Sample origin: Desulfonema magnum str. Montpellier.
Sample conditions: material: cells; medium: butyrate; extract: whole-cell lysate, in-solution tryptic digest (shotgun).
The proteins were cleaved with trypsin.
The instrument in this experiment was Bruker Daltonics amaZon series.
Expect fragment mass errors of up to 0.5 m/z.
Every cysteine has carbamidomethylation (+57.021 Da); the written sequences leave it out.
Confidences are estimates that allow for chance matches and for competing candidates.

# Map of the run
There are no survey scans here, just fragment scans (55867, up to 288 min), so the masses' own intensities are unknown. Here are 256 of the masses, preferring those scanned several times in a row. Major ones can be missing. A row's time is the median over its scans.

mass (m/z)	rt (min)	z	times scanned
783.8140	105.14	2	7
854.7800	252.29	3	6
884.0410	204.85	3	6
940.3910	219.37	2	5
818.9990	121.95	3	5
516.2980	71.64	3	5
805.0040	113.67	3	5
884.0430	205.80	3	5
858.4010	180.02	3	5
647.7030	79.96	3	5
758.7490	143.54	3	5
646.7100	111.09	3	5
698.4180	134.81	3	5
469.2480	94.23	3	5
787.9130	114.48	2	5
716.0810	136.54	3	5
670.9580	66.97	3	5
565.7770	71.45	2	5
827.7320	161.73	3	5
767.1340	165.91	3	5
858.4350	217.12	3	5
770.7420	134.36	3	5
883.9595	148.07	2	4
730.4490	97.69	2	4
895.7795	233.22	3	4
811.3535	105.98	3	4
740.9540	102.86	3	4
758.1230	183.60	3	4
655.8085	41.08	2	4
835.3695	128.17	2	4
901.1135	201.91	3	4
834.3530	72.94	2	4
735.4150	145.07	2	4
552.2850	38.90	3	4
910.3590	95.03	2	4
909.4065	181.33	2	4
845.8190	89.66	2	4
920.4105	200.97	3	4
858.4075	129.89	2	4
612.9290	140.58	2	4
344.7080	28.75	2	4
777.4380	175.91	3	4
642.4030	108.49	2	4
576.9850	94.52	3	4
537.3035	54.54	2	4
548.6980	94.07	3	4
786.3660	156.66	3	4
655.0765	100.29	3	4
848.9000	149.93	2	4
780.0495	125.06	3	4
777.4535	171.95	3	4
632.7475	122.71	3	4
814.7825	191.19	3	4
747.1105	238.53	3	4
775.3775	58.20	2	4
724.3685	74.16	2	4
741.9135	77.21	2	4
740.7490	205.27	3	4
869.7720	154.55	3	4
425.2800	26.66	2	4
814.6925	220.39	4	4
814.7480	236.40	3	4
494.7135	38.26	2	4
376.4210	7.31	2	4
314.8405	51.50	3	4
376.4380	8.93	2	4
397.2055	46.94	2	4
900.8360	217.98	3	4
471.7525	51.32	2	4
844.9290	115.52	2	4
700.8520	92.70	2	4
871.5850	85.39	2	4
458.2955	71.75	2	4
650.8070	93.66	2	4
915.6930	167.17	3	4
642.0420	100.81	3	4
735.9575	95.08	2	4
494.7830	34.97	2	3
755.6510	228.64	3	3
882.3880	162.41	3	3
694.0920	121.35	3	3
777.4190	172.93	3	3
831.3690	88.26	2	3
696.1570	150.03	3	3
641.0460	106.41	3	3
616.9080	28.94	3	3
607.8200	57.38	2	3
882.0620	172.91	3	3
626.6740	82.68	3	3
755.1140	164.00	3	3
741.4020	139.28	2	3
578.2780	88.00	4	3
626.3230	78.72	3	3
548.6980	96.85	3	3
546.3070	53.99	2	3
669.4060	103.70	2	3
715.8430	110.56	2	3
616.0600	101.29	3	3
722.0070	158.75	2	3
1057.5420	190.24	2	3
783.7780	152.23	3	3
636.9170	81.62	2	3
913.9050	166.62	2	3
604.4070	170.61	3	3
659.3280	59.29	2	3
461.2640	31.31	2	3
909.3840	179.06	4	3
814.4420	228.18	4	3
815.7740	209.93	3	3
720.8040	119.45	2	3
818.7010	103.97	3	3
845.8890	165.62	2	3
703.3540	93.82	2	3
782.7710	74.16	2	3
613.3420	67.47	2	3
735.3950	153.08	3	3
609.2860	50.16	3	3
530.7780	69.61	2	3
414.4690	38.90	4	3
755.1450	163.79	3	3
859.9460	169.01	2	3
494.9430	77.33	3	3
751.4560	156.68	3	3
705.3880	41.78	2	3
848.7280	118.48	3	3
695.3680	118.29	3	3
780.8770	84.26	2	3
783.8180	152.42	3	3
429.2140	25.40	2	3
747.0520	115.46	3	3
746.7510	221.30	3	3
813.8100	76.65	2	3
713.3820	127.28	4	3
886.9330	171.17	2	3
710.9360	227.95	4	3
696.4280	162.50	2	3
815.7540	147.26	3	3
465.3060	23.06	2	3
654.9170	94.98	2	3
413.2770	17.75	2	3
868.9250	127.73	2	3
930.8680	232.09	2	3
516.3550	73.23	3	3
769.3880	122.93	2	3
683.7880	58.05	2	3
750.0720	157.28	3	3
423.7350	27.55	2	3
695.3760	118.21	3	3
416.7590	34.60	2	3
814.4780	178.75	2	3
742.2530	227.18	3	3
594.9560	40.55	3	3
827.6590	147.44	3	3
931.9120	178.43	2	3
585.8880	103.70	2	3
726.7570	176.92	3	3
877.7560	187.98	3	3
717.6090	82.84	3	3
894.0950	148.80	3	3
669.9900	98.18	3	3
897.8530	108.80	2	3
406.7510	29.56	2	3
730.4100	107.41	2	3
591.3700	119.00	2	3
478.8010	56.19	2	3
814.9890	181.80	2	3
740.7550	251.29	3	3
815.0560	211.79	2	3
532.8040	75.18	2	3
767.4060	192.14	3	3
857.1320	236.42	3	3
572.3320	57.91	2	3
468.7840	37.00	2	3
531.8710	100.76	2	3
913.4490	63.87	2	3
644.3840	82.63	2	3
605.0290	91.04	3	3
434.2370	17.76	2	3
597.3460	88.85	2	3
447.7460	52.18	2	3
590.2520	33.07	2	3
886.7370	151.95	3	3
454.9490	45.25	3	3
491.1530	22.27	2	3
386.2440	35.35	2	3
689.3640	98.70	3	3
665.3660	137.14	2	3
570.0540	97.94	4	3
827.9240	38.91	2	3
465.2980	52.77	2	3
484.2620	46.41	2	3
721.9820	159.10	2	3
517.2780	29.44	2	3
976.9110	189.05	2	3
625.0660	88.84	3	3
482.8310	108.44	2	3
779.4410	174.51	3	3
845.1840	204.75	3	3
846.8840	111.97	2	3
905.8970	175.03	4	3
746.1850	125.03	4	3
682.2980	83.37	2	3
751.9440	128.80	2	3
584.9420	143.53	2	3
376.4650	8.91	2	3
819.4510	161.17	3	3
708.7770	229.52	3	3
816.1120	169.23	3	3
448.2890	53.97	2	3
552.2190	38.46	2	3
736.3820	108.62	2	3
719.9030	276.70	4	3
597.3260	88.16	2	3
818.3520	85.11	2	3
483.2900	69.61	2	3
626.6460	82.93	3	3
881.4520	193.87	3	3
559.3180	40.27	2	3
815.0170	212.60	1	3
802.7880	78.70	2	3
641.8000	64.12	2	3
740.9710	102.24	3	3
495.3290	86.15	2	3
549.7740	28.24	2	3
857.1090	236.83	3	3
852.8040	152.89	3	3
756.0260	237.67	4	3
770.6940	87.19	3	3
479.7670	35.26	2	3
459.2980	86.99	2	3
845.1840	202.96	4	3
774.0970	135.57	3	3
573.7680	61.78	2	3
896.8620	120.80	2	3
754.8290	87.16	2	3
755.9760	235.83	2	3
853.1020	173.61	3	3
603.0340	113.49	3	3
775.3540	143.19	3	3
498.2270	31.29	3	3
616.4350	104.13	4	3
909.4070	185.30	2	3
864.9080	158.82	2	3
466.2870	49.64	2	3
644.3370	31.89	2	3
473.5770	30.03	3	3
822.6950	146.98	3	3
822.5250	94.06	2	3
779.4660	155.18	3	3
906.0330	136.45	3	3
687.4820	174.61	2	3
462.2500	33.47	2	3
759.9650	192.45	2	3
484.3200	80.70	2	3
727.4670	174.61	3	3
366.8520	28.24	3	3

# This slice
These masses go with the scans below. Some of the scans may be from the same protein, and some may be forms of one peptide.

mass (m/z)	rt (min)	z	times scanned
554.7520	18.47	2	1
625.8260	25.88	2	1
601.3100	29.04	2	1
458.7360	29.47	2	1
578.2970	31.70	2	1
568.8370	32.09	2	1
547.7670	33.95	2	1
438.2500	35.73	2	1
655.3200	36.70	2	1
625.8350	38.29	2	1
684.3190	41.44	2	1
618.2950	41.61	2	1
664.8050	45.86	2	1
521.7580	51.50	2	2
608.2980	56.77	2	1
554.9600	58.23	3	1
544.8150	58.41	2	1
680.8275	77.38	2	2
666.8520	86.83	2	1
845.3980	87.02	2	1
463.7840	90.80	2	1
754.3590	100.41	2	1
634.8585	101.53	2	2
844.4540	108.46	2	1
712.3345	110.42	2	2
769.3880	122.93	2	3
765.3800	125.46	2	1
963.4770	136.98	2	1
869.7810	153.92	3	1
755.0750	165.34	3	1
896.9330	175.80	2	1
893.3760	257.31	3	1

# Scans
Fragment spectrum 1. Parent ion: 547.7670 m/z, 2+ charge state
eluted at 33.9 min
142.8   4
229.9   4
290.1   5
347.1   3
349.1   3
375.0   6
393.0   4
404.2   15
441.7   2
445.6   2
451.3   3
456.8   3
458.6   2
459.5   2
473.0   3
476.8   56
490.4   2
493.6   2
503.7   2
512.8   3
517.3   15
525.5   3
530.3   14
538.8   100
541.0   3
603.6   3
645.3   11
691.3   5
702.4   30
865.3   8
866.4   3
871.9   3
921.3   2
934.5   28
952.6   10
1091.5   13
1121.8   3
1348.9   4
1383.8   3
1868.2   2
Interpreted peaks:
290.1 y2 +DR
404.2 y3 +N
517.3 y4 +L
645.3 y5 +Q
702.4 y6 +G
865.3 y7 +Y
952.6 y8 +S
476.8 y8^2
142.8 b2 +AA
229.9 b3 +S
393.0 b4 +Y
691.3 b7 +GQL
934.5 y8-H2O
375.0 b4-H2O
538.8 precursor-H2O^2
866.4 y7 M+1
Top candidate: AASYGQLNDR 0.99
From: propanoyl-CoA C-acyltransferase (dnm_055560, A0A975BR19)

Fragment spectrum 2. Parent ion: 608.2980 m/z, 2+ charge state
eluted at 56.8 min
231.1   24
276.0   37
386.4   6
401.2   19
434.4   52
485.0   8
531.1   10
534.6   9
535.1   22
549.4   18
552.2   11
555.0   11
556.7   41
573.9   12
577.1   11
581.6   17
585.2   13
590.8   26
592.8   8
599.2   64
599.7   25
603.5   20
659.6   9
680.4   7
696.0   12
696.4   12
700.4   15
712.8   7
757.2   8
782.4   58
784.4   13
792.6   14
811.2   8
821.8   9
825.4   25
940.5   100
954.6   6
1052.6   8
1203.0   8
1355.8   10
Interpreted peaks:
434.4 y4
549.4 y5 +D
696.4 y6 +F
825.4 y7 +E
940.5 y8 +D
535.1 y9^2 +K
276.0 b2 +FK
782.4 b6
1052.6 b9-NH3
599.2 precursor-H2O^2
Top candidate: FKDEFDSSLK 0.99
From: Peptidyl-prolyl cis-trans isomerase (dnm_077980, A0A975GS71)

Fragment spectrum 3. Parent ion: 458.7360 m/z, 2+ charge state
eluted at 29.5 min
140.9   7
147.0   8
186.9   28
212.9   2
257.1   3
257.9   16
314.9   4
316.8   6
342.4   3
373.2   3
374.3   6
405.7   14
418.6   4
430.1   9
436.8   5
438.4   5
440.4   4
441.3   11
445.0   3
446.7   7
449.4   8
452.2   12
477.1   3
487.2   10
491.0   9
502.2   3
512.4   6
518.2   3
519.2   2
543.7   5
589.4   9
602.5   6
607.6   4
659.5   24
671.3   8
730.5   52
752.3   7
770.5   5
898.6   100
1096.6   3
Interpreted peaks:
147.0 y1 +K
374.3 y3 +QV
487.2 y4 +I
602.5 y5 +D
659.5 y6 +G
730.5 y7 +A
186.9 b2 +GE
257.9 b3 +A
314.9 b4 +G
430.1 b5 +D
671.3 b7 +IQ
770.5 b8 +V
752.3 b8-H2O
Top candidate: GEAGDIQVK 0.99
From: propanoyl-CoA C-acyltransferase (dnm_055560, A0A975BR19)

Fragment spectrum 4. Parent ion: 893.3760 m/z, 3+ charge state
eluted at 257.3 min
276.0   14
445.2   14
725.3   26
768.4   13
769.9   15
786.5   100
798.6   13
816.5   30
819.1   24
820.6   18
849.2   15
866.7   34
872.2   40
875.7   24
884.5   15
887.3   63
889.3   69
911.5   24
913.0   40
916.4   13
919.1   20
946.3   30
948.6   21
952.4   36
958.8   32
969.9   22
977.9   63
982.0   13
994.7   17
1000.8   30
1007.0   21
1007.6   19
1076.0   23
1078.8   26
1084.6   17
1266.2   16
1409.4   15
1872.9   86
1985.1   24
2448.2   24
Interpreted peaks: -
Top candidate: no peptide assigned

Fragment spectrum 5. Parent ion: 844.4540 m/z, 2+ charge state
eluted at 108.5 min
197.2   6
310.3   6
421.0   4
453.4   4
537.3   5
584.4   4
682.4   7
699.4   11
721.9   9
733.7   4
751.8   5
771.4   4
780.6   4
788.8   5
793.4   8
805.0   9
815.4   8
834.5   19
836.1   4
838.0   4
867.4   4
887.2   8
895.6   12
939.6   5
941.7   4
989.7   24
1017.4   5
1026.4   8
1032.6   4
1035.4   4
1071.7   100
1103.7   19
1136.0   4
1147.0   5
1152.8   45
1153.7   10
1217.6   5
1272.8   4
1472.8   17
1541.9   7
Interpreted peaks:
310.3 y2 +YK
793.4 y7
989.7 y9 +PV
1217.6 y11 +LD
584.4 b6
699.4 b7 +D
895.6 b9 +PV
1152.8 b12 +SGI
1541.9 b15 +PEY
197.2 b2-H2O
453.4 b5-H2O
682.4 b7-NH3
1153.7 b12 M+1
Top candidate: LTNAALDPVSGIPEYK 0.90
From: nitrate reductase (cytochrome) (dnm_034450, A0A975BKU2)

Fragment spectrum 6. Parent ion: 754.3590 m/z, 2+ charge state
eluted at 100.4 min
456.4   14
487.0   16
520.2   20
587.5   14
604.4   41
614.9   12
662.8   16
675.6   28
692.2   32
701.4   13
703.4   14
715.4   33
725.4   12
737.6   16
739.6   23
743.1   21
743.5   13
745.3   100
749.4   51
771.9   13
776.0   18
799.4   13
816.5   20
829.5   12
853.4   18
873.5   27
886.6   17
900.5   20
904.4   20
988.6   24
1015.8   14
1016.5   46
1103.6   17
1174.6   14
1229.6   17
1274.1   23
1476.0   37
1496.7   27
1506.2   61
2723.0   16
Interpreted peaks:
604.4 y5
703.4 y6 +V
816.5 y7 +L
988.6 y9 +GD
1103.6 y10 +D
1174.6 y11 +A
520.2 b5
692.2 b7 +GD
904.4 b9 +LV
799.4 y7-NH3
886.6 b9-H2O
1229.6 b12-NH3
745.3 precursor-H2O^2
Top candidate: YGLADGDLVNVESR 0.90
From: nitrate reductase (cytochrome) (dnm_034450, A0A975BKU2)

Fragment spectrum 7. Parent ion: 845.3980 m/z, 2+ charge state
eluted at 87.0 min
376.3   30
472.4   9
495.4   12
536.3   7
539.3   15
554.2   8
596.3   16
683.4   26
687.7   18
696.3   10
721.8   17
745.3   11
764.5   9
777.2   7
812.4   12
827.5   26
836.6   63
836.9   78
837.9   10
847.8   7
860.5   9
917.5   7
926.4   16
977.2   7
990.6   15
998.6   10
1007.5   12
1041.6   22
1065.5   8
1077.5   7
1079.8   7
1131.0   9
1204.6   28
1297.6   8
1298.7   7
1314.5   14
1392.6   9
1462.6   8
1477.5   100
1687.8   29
Interpreted peaks:
376.3 y3 +SNR
539.3 y4 +Y
596.3 y5 +G
683.4 y6 +S
812.4 y7 +E
926.4 y8 +N
1041.6 y9 +D
1204.6 y10 +Y
696.3 y11^2 +W
1477.5 y12 +S
764.5 b6
1007.5 b8 +NE
1314.5 b11 +SGY
860.5 b7-H2O
1077.5 b9-NH3
1297.6 b11-NH3
836.6 precursor-H2O^2
1298.7 b11-NH3 M+1
Top candidate: VLSWYDNESGYSNR 0.99
From: Glyceraldehyde-3-phosphate dehydrogenase (gap, A0A975GN32)

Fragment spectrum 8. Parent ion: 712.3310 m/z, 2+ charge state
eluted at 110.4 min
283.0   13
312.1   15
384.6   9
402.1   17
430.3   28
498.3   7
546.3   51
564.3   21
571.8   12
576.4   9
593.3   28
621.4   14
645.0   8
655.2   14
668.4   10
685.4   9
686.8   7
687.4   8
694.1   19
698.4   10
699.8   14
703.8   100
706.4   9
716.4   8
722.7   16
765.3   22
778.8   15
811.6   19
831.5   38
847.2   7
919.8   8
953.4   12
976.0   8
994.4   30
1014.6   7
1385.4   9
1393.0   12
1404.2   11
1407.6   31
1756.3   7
Interpreted peaks:
312.1 y2 +HR
546.3 y4 +SF
716.4 y6 +GL
831.5 y7 +D
994.4 y8 +Y
571.8 y9^2 +F
283.0 b3 +[-17.0265]-QGN
430.3 b4 +F
593.3 b5 +Y
765.3 b7 +DG
698.4 y6-H2O
576.4 b5-NH3
703.8 precursor-H2O^2
Top candidate: [-17.0265]-QGNFYDGLSFHR 0.99
From: Peptidyl-prolyl cis-trans isomerase (dnm_077980, A0A975GS71)

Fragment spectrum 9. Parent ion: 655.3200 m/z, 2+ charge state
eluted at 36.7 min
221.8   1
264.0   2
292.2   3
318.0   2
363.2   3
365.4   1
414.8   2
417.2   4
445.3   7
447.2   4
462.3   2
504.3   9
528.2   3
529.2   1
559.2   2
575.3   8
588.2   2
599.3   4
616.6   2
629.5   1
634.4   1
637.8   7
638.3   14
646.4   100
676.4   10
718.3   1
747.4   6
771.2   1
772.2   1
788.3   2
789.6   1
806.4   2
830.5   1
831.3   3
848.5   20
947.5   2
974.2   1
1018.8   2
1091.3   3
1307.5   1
Interpreted peaks:
447.2 y4
504.3 y5 +G
575.3 y6 +A
676.4 y7 +T
747.4 y8 +A
848.5 y9 +T
947.5 y10 +V
292.2 b2 +QY
363.2 b3 +A
462.3 b4 +V
634.4 b6 +TA
806.4 b8 +TA
830.5 y9-H2O
831.3 y9-NH3
445.3 b4-NH3
646.4 precursor-H2O^2
Top candidate: QYAVTATAGENGK 0.99
From: Bacterial repeat domain-containing protein (dnm_093440, A0A975BXQ6)

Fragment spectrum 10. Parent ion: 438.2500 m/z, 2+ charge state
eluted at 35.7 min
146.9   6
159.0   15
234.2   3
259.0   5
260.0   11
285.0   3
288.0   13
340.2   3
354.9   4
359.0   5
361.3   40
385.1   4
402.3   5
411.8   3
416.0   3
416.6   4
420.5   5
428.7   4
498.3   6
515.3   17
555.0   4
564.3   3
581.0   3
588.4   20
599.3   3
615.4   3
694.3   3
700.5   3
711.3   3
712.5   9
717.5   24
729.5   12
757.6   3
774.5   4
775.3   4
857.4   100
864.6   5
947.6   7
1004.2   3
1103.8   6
Interpreted peaks:
146.9 y1 +K
361.3 y3 +TI
588.4 y5 +NI
717.5 y6 +E
774.5 y7 +G
159.0 b2 +TG
288.0 b3 +E
402.3 b4 +N
515.3 b5 +I
729.5 b7 +TI
700.5 y6-NH3
385.1 b4-NH3
498.3 b5-NH3
599.3 b6-NH3
711.3 b7-H2O
712.5 b7-NH3
260.0 a3 or y2
Top candidate: TGENITIK 0.99
From: Elongation factor Ts (tsf, A0A975GPF6)

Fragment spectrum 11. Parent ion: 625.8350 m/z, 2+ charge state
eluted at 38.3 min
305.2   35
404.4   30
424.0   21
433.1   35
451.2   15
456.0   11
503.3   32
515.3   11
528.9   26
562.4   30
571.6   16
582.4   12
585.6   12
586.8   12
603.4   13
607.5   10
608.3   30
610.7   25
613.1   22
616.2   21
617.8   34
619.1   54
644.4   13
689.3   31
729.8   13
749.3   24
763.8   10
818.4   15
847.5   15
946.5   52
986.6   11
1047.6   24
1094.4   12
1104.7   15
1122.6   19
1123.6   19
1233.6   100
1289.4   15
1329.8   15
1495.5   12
Interpreted peaks:
305.2 y3 +TGK
404.4 y4 +V
503.3 y5 +V
689.3 y7 +GE
818.4 y8 +E
1094.4 y10 +FE
433.1 b3 +RFE
562.4 b4 +E
619.1 b5 +G
847.5 b7 +EV
946.5 b8 +V
1047.6 b9 +T
1104.7 b10 +G
617.8 precursor-NH3^2
Top candidate: RFEEGEVVTGK 0.99
From: Small ribosomal subunit protein bS1 (dnm_076230, A0A975BTX8)

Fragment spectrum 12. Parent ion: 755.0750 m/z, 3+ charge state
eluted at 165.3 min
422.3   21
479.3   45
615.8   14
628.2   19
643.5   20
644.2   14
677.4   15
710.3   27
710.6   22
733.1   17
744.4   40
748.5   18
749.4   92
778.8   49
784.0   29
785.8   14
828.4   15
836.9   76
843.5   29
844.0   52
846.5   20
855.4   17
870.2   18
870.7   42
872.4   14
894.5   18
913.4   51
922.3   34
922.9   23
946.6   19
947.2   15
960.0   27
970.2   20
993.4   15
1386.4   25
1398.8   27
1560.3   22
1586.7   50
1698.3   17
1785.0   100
Interpreted peaks:
422.3 y3 +FQK
479.3 y4 +G
677.4 y6 +VV
748.5 y7 +A
615.8 y11^2
744.4 y14^2 +SGL
643.5 b12^2
1586.7 b15 +MVA
843.5 b16^2 +V
1785.0 b17 +V
749.4 precursor-H2O^3
Top candidate: LAYSLVESGLHDMVAVVGFQK 0.90
From: propanoyl-CoA C-acyltransferase (dnm_055560, A0A975BR19)

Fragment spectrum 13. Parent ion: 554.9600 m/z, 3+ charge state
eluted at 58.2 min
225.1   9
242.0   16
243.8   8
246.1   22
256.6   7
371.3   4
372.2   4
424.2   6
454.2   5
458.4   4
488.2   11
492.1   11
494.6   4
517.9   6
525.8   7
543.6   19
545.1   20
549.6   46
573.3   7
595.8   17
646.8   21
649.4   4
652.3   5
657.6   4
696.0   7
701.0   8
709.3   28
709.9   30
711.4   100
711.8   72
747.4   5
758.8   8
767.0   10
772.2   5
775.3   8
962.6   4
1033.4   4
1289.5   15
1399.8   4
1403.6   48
Interpreted peaks:
246.1 y2 +VK
573.3 y10^2
646.8 y11^2 +F
711.4 y12^2 +E
775.3 y13^2 +Q
242.0 b2 +IQ
371.3 b3 +E
709.3 b12^2
758.8 b13^2 +V
225.1 b2-NH3
Top candidate: IQEFKDEQGNIDVK 0.99
From: Small ribosomal subunit protein bS1 (dnm_076230, A0A975BTX8)

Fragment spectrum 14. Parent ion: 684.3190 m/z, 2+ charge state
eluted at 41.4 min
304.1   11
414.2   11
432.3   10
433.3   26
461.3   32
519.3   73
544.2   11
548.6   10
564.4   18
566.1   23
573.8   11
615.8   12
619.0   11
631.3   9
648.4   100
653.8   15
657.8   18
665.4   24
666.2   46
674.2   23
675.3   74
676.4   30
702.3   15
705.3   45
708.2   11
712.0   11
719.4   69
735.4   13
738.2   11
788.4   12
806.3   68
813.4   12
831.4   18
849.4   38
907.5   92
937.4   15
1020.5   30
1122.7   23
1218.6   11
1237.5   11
Interpreted peaks:
304.1 y2 +ER
432.3 y3 +Q
519.3 y4 +S
648.4 y5 +E
719.4 y6 +A
806.3 y7 +S
907.5 y8 +T
1020.5 y9 +I
619.0 y11^2 +SE
461.3 b4
849.4 b8
414.2 y3-H2O
788.4 y7-H2O
1218.6 y11-H2O
831.4 b8-H2O
433.3 a4
631.3 b6-H2O or y5-NH3
702.3 y6-NH3 or b7-H2O
675.3 precursor-H2O^2
Top candidate: MSEITSAESQER 0.99
From: propanoyl-CoA C-acyltransferase (dnm_055560, A0A975BR19)

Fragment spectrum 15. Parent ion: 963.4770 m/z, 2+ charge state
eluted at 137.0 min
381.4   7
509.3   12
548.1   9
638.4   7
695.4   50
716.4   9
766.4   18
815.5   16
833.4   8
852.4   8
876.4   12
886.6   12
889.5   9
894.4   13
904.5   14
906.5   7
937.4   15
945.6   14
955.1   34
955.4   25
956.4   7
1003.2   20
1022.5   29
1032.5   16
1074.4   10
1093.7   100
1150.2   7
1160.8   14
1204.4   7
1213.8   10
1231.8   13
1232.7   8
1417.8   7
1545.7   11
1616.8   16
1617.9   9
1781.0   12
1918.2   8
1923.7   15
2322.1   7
Interpreted peaks:
381.4 y3 +AYK
509.3 y4 +Q
638.4 y5 +E
695.4 y6 +G
766.4 y7 +A
894.4 y8 +Q
1022.5 y9 +Q
1093.7 y10 +A
833.4 b8
904.5 b9 +A
1032.5 b10 +Q
1160.8 b11 +Q
1231.8 b12 +A
1417.8 b14 +GE
1545.7 b15 +Q
1616.8 b16 +A
876.4 y8-H2O
716.4 b7-H2O
815.5 b8-H2O
886.6 b9-H2O
1213.8 b12-H2O
955.4 precursor-NH3^2
1232.7 b12 M+1
1617.9 b16 M+1
Top candidate: DLFSGLTVAQQAGEQAYK 0.99
From: propanoyl-CoA C-acyltransferase (dnm_055560, A0A975BR19)

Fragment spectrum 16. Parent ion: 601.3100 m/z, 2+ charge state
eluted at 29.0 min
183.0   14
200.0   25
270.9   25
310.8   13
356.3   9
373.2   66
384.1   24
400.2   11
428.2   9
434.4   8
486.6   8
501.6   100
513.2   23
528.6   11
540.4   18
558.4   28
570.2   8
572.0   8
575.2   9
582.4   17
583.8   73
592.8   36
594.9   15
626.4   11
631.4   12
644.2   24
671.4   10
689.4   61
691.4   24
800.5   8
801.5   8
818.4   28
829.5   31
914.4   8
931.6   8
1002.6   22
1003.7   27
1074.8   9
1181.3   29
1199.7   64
Interpreted peaks:
373.2 y3 +PEK
501.6 y4 +K
558.4 y5 +G
689.4 y6 +M
818.4 y7 +E
931.6 y8 +L
1002.6 y9 +A
200.0 b2 +AQ
384.1 b4 +AL
513.2 b5 +E
644.2 b6 +M
829.5 b8 +GK
540.4 y5-H2O
671.4 y6-H2O
914.4 y8-NH3
183.0 b2-NH3
626.4 b6-H2O
270.9 b3 or y5-H2O^2
356.3 a4 or y3-NH3
801.5 y7-NH3 or a8
592.8 precursor-H2O^2
Top candidate: AQALEMGKPEK 0.99
From: Elongation factor Ts (tsf, A0A975GPF6)

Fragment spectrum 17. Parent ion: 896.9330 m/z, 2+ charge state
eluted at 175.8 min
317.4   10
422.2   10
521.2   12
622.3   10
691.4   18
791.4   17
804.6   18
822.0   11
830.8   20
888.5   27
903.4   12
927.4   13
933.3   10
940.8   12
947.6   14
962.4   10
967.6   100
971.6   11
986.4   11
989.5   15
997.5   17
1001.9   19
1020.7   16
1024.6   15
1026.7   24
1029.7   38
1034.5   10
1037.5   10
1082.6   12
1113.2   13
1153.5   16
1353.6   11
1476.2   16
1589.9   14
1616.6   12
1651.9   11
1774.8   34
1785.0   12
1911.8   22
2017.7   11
Interpreted peaks:
317.4 y3 +IGK
691.4 y6 +NEM
804.6 y7 +L
967.6 y8 +Y
1082.6 y9 +D
1153.5 y10 +A
1353.6 y12 +SI
791.4 y14^2 +DL
989.5 b9
1589.9 b14
422.2 b4-H2O
622.3 b6-H2O
971.6 b9-H2O
Top candidate: NPDLSIADYLNEMIGK 0.99
From: Elongation factor Ts (tsf, A0A975GPF6)

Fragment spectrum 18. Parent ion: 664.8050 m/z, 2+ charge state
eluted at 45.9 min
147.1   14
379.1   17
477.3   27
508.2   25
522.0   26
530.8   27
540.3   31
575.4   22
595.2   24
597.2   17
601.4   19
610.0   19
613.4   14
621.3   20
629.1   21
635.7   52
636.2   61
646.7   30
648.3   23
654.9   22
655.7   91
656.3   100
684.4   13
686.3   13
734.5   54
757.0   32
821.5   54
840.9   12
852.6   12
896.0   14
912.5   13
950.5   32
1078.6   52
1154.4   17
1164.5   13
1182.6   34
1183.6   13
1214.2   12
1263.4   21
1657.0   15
Interpreted peaks:
147.1 y1 +K
477.3 y4 +CGI
734.5 y7 +GTV
821.5 y8 +S
950.5 y9 +E
1078.6 y10 +Q
621.3 y11^2 +Y
379.1 b3 +SYQ
508.2 b4 +E
595.2 b5 +S
1182.6 b11
530.8 y10-H2O^2
1164.5 b11-H2O
656.3 precursor-H2O^2
1183.6 b11 M+1
Top candidate: SYQESGTVCGIK 0.99
From: Phosphoribosylaminoimidazole-succinocarboxamide synthase (purC, A0A975BQQ7)

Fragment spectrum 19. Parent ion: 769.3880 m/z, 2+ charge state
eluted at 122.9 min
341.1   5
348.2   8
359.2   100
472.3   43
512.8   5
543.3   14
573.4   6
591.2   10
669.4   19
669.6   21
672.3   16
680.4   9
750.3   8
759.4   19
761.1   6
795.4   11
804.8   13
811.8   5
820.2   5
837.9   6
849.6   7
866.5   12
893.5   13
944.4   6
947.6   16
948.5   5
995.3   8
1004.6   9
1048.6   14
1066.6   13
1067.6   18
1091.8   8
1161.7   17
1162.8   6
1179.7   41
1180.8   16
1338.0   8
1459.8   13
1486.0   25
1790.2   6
Interpreted peaks:
359.2 y3 +PDK
472.3 y4 +L
543.3 y5 +A
672.3 y6 +E
947.6 y9 +GFA
1004.6 y10 +G
1091.8 y11 +S
669.6 y13^2 +FV
348.2 b3 +SIF
591.2 b6 +VSG
795.4 b8 +GF
866.5 b9 +A
995.3 b10 +E
1066.6 b11 +A
1179.7 b12 +L
341.1 y3-H2O
573.4 b6-H2O
1048.6 b11-H2O
1161.7 b12-H2O
948.5 y9 M+1
1162.8 b12-H2O M+1
1180.8 b12 M+1
Top candidate: SIFVSGGFAEALPDK 0.99
From: ATP synthase epsilon chain (atpC, A0A975BWT5)

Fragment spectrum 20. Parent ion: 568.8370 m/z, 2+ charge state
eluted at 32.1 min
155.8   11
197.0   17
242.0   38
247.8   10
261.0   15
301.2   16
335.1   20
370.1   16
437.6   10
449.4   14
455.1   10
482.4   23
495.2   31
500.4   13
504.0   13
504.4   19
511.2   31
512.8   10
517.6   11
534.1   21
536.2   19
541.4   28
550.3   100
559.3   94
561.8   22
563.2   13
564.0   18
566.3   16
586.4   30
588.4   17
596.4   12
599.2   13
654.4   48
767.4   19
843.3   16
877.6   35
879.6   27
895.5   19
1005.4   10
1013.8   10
Interpreted peaks:
541.4 y4
654.4 y5 +I
767.4 y6 +I
895.5 y7 +Q
242.0 b2 +LQ
370.1 b3 +Q
596.4 b5 +II
Top candidate: LQQIIQEHK 0.70 / other 0.30
From: Molybdopterin synthase catalytic subunit (moaE, A0A975GMY1), if the peptide is right

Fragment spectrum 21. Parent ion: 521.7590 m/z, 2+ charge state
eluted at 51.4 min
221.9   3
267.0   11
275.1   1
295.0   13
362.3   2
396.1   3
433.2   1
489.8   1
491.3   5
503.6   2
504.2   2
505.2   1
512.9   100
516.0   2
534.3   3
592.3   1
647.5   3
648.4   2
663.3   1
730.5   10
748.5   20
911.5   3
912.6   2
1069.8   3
Interpreted peaks:
362.3 y4
534.3 y6 +TA
647.5 y7 +I
748.5 y8 +T
911.5 y9 +Y
295.0 b2 +MY
396.1 b3 +T
730.5 y8-H2O
491.3 b4-H2O
592.3 b5-H2O
663.3 b6-H2O
267.0 a2
512.9 precursor-H2O^2
648.4 y7 M+1
912.6 y9 M+1
Top candidate: MYTITASAGK 0.99
From: Bacterial repeat domain-containing protein (dnm_093440, A0A975BXQ6)

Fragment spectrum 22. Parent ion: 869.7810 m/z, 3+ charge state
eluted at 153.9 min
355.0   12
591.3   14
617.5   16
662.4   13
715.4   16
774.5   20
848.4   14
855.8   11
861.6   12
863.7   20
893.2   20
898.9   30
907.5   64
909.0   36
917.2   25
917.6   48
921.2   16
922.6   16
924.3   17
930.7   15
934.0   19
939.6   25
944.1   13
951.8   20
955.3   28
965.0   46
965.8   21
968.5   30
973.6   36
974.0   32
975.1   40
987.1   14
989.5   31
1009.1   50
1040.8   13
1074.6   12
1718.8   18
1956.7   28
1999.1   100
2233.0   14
Interpreted peaks:
662.4 y6
989.5 y9 +TIL
907.5 y17^2
917.2 b18^2
973.6 b19^2 +L
2233.0 b22 +AES
848.4 b9-H2O
591.3 y5 or b6
965.0 b19-H2O^2 or b19-NH3^2
1009.1 y19^2 or b20^2
Top candidate: SIFVSGGFAEALPDKVTILAESAER 0.90
From: ATP synthase epsilon chain (atpC, A0A975BWT5)

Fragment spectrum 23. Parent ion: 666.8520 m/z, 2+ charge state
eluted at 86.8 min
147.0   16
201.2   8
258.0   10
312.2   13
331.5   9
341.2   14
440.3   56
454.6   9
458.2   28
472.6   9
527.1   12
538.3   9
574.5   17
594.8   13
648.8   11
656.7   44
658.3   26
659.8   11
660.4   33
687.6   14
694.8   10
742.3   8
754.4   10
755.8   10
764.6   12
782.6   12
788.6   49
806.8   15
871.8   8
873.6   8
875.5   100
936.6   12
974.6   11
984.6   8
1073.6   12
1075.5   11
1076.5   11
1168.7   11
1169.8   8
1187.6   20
Interpreted peaks:
147.0 y1 +K
574.5 y5
788.6 y7 +DV
875.5 y8 +S
974.6 y9 +V
1075.5 y10 +T
538.3 y10^2
594.8 y11^2 +I
258.0 b3 +SGI
458.2 b5 +TV
660.4 b7 +SD
873.6 b9 +VN
1073.6 b11 +EA
341.2 b4-H2O
440.3 b5-H2O
742.3 b8-NH3
984.6 b10-H2O
1168.7 b12-H2O
331.5 y3 or a4
1169.8 b12-H2O M+1
Top candidate: SGITVSDVNEALK 0.99
From: Glyceraldehyde-3-phosphate dehydrogenase (gap, A0A975GN32)

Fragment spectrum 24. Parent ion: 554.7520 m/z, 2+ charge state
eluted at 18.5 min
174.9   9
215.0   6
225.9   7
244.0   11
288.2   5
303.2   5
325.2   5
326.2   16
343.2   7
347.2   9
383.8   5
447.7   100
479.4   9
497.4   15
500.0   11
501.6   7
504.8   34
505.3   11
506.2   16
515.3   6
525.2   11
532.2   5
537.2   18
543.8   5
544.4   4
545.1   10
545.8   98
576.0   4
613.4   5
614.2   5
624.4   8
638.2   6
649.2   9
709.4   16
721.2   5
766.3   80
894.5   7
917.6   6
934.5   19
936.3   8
Interpreted peaks:
174.9 y1 +R
347.2 y3 +GD
638.2 y5 +CM
709.4 y6 +A
766.3 y7 +G
383.8 y7^2
894.5 y8 +K
447.7 y8^2
505.3 y9^2 +D
215.0 b2 +VD
343.2 b3 +K
934.5 b9
325.2 b3-H2O
326.2 b3-NH3
613.4 b6-H2O
614.2 b6-NH3
545.8 precursor-H2O^2
Top candidate: VDKGACMGDR 0.99
From: 4Fe-4S ferredoxin iron-sulfur binding domain protein (dnm_083030, A0A975BVN6)

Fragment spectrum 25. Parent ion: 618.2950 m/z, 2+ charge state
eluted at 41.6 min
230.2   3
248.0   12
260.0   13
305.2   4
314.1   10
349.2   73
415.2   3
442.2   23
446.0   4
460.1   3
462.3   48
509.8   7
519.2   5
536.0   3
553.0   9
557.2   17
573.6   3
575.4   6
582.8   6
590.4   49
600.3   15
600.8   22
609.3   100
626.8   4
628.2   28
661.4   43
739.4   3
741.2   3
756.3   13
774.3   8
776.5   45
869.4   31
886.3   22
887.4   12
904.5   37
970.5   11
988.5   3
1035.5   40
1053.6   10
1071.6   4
Interpreted peaks:
248.0 y2 +TK
349.2 y3 +T
462.3 y4 +I
590.4 y5 +Q
661.4 y6 +A
776.5 y7 +D
904.5 y8 +Q
1035.5 y9 +M
460.1 b4
575.4 b5 +D
774.3 b7 +AQ
988.5 b9 +IT
230.2 y2-H2O
314.1 b3-H2O
442.2 b4-H2O
557.2 b5-H2O
628.2 b6-H2O
756.3 b7-H2O
869.4 b8-H2O
970.5 b9-H2O
1071.6 b10-H2O
609.3 precursor-H2O^2
Top candidate: EAMQDAQITTK 0.99
From: propanoyl-CoA C-acyltransferase (dnm_055560, A0A975BR19)

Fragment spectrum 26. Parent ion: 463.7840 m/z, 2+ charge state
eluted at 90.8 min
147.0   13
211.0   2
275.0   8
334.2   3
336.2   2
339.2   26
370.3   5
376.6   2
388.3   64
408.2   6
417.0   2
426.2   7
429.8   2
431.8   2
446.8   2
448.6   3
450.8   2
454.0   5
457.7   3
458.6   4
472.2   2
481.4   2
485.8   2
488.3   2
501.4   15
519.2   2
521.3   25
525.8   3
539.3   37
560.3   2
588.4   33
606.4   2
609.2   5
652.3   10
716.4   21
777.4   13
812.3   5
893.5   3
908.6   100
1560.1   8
Interpreted peaks:
147.0 y1 +K
388.3 y3 +IK
501.4 y4 +I
588.4 y5 +S
812.3 y7 +SH
339.2 b3 +NSH
426.2 b4 +S
539.3 b5 +I
652.3 b6 +I
370.3 y3-H2O
408.2 b4-H2O
521.3 b5-H2O
Top candidate: NSHSIIKK 0.99
From: DUF4258 (dnm_057960, A0A975BR80)

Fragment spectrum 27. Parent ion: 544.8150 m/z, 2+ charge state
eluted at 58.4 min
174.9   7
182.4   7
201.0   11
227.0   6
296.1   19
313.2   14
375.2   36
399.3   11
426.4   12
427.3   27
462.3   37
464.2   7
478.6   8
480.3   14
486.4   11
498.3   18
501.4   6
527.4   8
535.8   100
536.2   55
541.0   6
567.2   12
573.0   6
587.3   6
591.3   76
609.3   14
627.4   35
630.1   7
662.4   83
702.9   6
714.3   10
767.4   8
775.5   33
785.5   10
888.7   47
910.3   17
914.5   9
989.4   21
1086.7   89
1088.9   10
Compared with scan 22, the neutral mass is about 1518.71 Da lighter. Recurring here: that scan's y6 and y9. Moved by the same mass: scan 22's b22 to 714.3 (b7 here).
Interpreted peaks:
375.2 y3 +AER
462.3 y4 +S
591.3 y5 +E
662.4 y6 +A
775.5 y7 +L
888.7 y8 +I
989.4 y9 +T
201.0 b2 +VT
427.3 b4 +IL
498.3 b5 +A
627.4 b6 +E
714.3 b7 +S
785.5 b8 +A
914.5 b9 +E
486.4 y9-H2O^2
480.3 b5-H2O
609.3 b6-H2O
767.4 b8-H2O
399.3 a4
296.1 b3-H2O or y5^2
535.8 precursor-H2O^2
Top candidate: VTILAESAER 0.99
From: ATP synthase epsilon chain (atpC, A0A975BWT5)

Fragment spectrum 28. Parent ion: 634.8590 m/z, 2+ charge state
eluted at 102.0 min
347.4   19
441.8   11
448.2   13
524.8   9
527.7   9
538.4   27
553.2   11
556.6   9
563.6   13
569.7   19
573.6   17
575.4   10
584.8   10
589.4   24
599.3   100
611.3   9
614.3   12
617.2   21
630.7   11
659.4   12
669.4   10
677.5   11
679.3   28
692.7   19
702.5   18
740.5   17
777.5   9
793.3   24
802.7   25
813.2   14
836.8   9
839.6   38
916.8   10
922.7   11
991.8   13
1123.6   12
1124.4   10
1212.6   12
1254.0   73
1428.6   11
Interpreted peaks:
347.4 y3 +TVK
589.4 y5 +IE
702.5 y6 +L
839.6 y7 +H
569.7 y10^2 +NLA
922.7 b8
Top candidate: MNLAHLIETVK 0.99
From: Molybdopterin synthase catalytic subunit (moaE, A0A975GMY1)

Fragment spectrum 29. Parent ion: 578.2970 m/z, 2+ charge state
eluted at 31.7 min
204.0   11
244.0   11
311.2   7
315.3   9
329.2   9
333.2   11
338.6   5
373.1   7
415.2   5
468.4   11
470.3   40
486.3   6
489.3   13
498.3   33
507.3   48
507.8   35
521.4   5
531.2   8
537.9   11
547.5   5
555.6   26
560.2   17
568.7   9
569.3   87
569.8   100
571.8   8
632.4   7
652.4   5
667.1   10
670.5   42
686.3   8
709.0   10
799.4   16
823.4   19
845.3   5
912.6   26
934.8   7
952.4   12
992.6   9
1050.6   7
Interpreted peaks:
204.0 y2 +GK
333.2 y3 +E
470.3 y4 +H
670.5 y6 +SI
799.4 y7 +E
912.6 y8 +L
507.3 y9^2 +T
244.0 b3 +AAT
486.3 b5 +LE
686.3 b7 +SI
823.4 b8 +H
952.4 b9 +E
652.4 y6-H2O
498.3 y9-H2O^2
329.2 a4
569.8 precursor-H2O^2
Top candidate: AATLESIHEGK 0.99
From: Small ribosomal subunit protein bS1 (dnm_076230, A0A975BTX8)

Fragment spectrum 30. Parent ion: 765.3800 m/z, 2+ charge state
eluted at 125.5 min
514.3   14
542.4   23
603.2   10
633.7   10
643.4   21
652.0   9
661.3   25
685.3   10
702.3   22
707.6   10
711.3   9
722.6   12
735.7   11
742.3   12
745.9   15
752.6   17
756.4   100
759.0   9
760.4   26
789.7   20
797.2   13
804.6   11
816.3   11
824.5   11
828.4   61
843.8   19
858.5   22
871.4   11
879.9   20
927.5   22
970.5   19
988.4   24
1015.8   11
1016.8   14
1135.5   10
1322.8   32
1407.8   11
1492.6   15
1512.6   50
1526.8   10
Interpreted peaks:
542.4 y4
643.4 y5 +T
828.4 y7 +GQ
927.5 y8 +V
652.0 y11^2 +DEM
603.2 b5
702.3 b6 +V
988.4 b9 +GQT
1135.5 b10 +F
685.3 b6-NH3
742.3 b7-NH3
756.4 precursor-H2O^2
Top candidate: NLDEMVGQTFTFK 0.99
From: Small ribosomal subunit protein bS1 (dnm_076230, A0A975BTX8)

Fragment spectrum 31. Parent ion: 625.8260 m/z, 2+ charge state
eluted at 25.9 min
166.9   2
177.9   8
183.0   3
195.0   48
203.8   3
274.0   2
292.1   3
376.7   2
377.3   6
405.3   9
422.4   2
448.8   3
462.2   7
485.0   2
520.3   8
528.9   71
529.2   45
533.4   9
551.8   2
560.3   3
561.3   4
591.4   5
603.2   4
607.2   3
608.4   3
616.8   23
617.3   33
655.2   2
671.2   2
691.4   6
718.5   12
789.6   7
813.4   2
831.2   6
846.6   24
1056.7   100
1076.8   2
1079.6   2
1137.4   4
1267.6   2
Interpreted peaks:
560.3 y5
718.5 y7 +TG
789.6 y8 +A
846.6 y9 +G
1056.7 y11 +PI
528.9 y11^2
195.0 b2 +GH
292.1 b3 +P
405.3 b4 +I
462.2 b5 +G
533.4 b6 +A
691.4 b8 +TG
1076.8 b12
377.3 a4
520.3 y11-H2O^2 or y11-NH3^2
616.8 precursor-H2O^2
Top candidate: GHPIGATGGSQLR 0.99
From: propanoyl-CoA C-acyltransferase (dnm_055560, A0A975BR19)

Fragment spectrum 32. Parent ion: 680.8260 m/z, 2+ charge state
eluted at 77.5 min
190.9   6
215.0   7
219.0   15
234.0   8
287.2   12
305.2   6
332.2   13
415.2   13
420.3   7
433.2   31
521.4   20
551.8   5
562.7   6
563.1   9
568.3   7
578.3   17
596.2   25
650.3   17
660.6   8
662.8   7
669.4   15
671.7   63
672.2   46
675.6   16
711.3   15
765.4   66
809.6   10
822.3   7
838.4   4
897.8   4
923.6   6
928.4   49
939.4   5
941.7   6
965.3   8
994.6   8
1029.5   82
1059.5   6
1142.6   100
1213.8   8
Interpreted peaks:
234.0 y2 +SK
305.2 y3 +A
420.3 y4 +D
521.4 y5 +T
650.3 y6 +E
765.4 y7 +D
928.4 y8 +Y
1029.5 y9 +T
1142.6 y10 +I
1213.8 y11 +A
219.0 b2 +FA
332.2 b3 +I
433.2 b4 +T
596.2 b5 +Y
711.3 b6 +D
287.2 y3-H2O
562.7 y10-H2O^2
415.2 b4-H2O
578.3 b5-H2O
822.3 b7-H2O
568.3 a5
671.7 precursor-H2O^2
Top candidate: FAITYDETDASK 0.99
From: Bacterial repeat domain-containing protein (dnm_093440, A0A975BXQ6)

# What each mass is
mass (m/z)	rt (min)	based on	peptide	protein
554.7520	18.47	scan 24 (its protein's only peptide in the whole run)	VDKGACMGDR	4Fe-4S ferredoxin iron-sulfur binding domain protein (A0A975BVN6) (rests on one peptide)
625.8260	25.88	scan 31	GHPIGATGGSQLR	propanoyl-CoA C-acyltransferase (A0A975BR19)
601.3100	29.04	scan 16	AQALEMGKPEK	tsf
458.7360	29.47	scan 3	GEAGDIQVK	propanoyl-CoA C-acyltransferase (A0A975BR19)
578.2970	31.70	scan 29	AATLESIHEGK	Small ribosomal subunit protein bS1 (A0A975BTX8)
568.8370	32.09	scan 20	LQQIIQEHK (uncertain)	moaE, if the peptide is right
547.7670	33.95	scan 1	AASYGQLNDR	propanoyl-CoA C-acyltransferase (A0A975BR19)
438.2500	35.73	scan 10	TGENITIK	tsf
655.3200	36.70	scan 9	QYAVTATAGENGK	Bacterial repeat domain-containing protein (A0A975BXQ6)
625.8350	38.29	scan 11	RFEEGEVVTGK	Small ribosomal subunit protein bS1 (A0A975BTX8)
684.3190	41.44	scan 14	MSEITSAESQER	propanoyl-CoA C-acyltransferase (A0A975BR19)
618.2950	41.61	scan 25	EAMQDAQITTK	propanoyl-CoA C-acyltransferase (A0A975BR19)
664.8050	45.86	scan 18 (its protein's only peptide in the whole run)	SYQESGTVCGIK	purC (rests on one peptide)
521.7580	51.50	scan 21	MYTITASAGK	Bacterial repeat domain-containing protein (A0A975BXQ6)
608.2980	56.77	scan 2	FKDEFDSSLK	Peptidyl-prolyl cis-trans isomerase (A0A975GS71)
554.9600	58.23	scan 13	IQEFKDEQGNIDVK	Small ribosomal subunit protein bS1 (A0A975BTX8)
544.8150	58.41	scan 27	VTILAESAER	atpC
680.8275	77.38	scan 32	FAITYDETDASK	Bacterial repeat domain-containing protein (A0A975BXQ6)
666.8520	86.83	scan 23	SGITVSDVNEALK	gap
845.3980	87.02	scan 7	VLSWYDNESGYSNR	gap
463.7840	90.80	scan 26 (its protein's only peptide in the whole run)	NSHSIIKK	DUF4258 (A0A975BR80) (rests on one peptide)
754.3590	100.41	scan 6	YGLADGDLVNVESR	nitrate reductase (cytochrome) (A0A975BKU2)
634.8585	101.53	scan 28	MNLAHLIETVK	moaE
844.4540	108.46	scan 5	LTNAALDPVSGIPEYK	nitrate reductase (cytochrome) (A0A975BKU2)
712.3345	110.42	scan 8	[-17.0265]-QGNFYDGLSFHR	Peptidyl-prolyl cis-trans isomerase (A0A975GS71)
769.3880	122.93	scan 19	SIFVSGGFAEALPDK	atpC
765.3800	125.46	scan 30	NLDEMVGQTFTFK	Small ribosomal subunit protein bS1 (A0A975BTX8)
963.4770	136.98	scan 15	DLFSGLTVAQQAGEQAYK	propanoyl-CoA C-acyltransferase (A0A975BR19)
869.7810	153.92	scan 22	SIFVSGGFAEALPDKVTILAESAER	atpC
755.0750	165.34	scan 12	LAYSLVESGLHDMVAVVGFQK	propanoyl-CoA C-acyltransferase (A0A975BR19)
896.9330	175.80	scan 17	NPDLSIADYLNEMIGK	tsf
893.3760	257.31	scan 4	unknown	-

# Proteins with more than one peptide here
- Scans 1, 3, 12, 14, 15, 25 and 31: 7 peptides of propanoyl-CoA C-acyltransferase (dnm_055560, A0A975BR19). These scans cover residues 32-42, 92-124, 170-179, 255-272, 336-348 and 356-364 of its 388 residues.
- Scans 2 and 8: 2 peptides of Peptidyl-prolyl cis-trans isomerase (dnm_077980, A0A975GS71). These scans cover residues 55-66 and 90-99 of its 174 residues.
- Scans 5 and 6: 2 peptides of nitrate reductase (cytochrome) (dnm_034450, A0A975BKU2). These scans cover residues 469-482 and 515-530 of its 540 residues.
- Scans 7 and 23: 2 peptides of Glyceraldehyde-3-phosphate dehydrogenase (gap, A0A975GN32). These scans cover residues 251-263 and 309-322 of its 334 residues.
- Scans 9, 21 and 32: 3 peptides of Bacterial repeat domain-containing protein (dnm_093440, A0A975BXQ6). These scans cover residues 141-152, 343-355 and 512-521 of its 700 residues.
- Scans 10, 16 and 17: 3 peptides of Elongation factor Ts (tsf, A0A975GPF6). These scans cover residues 129-139 and 166-189 of its 198 residues.
- Scans 11, 13, 29 and 30: 4 peptides of Small ribosomal subunit protein bS1 (dnm_076230, A0A975BTX8). These scans cover residues 61-71, 94-107, 186-198 and 226-236 of its 610 residues.
- Scans 19, 22 and 27: 3 peptides of ATP synthase epsilon chain (atpC, A0A975BWT5). These scans cover residues 56-80 of its 130 residues.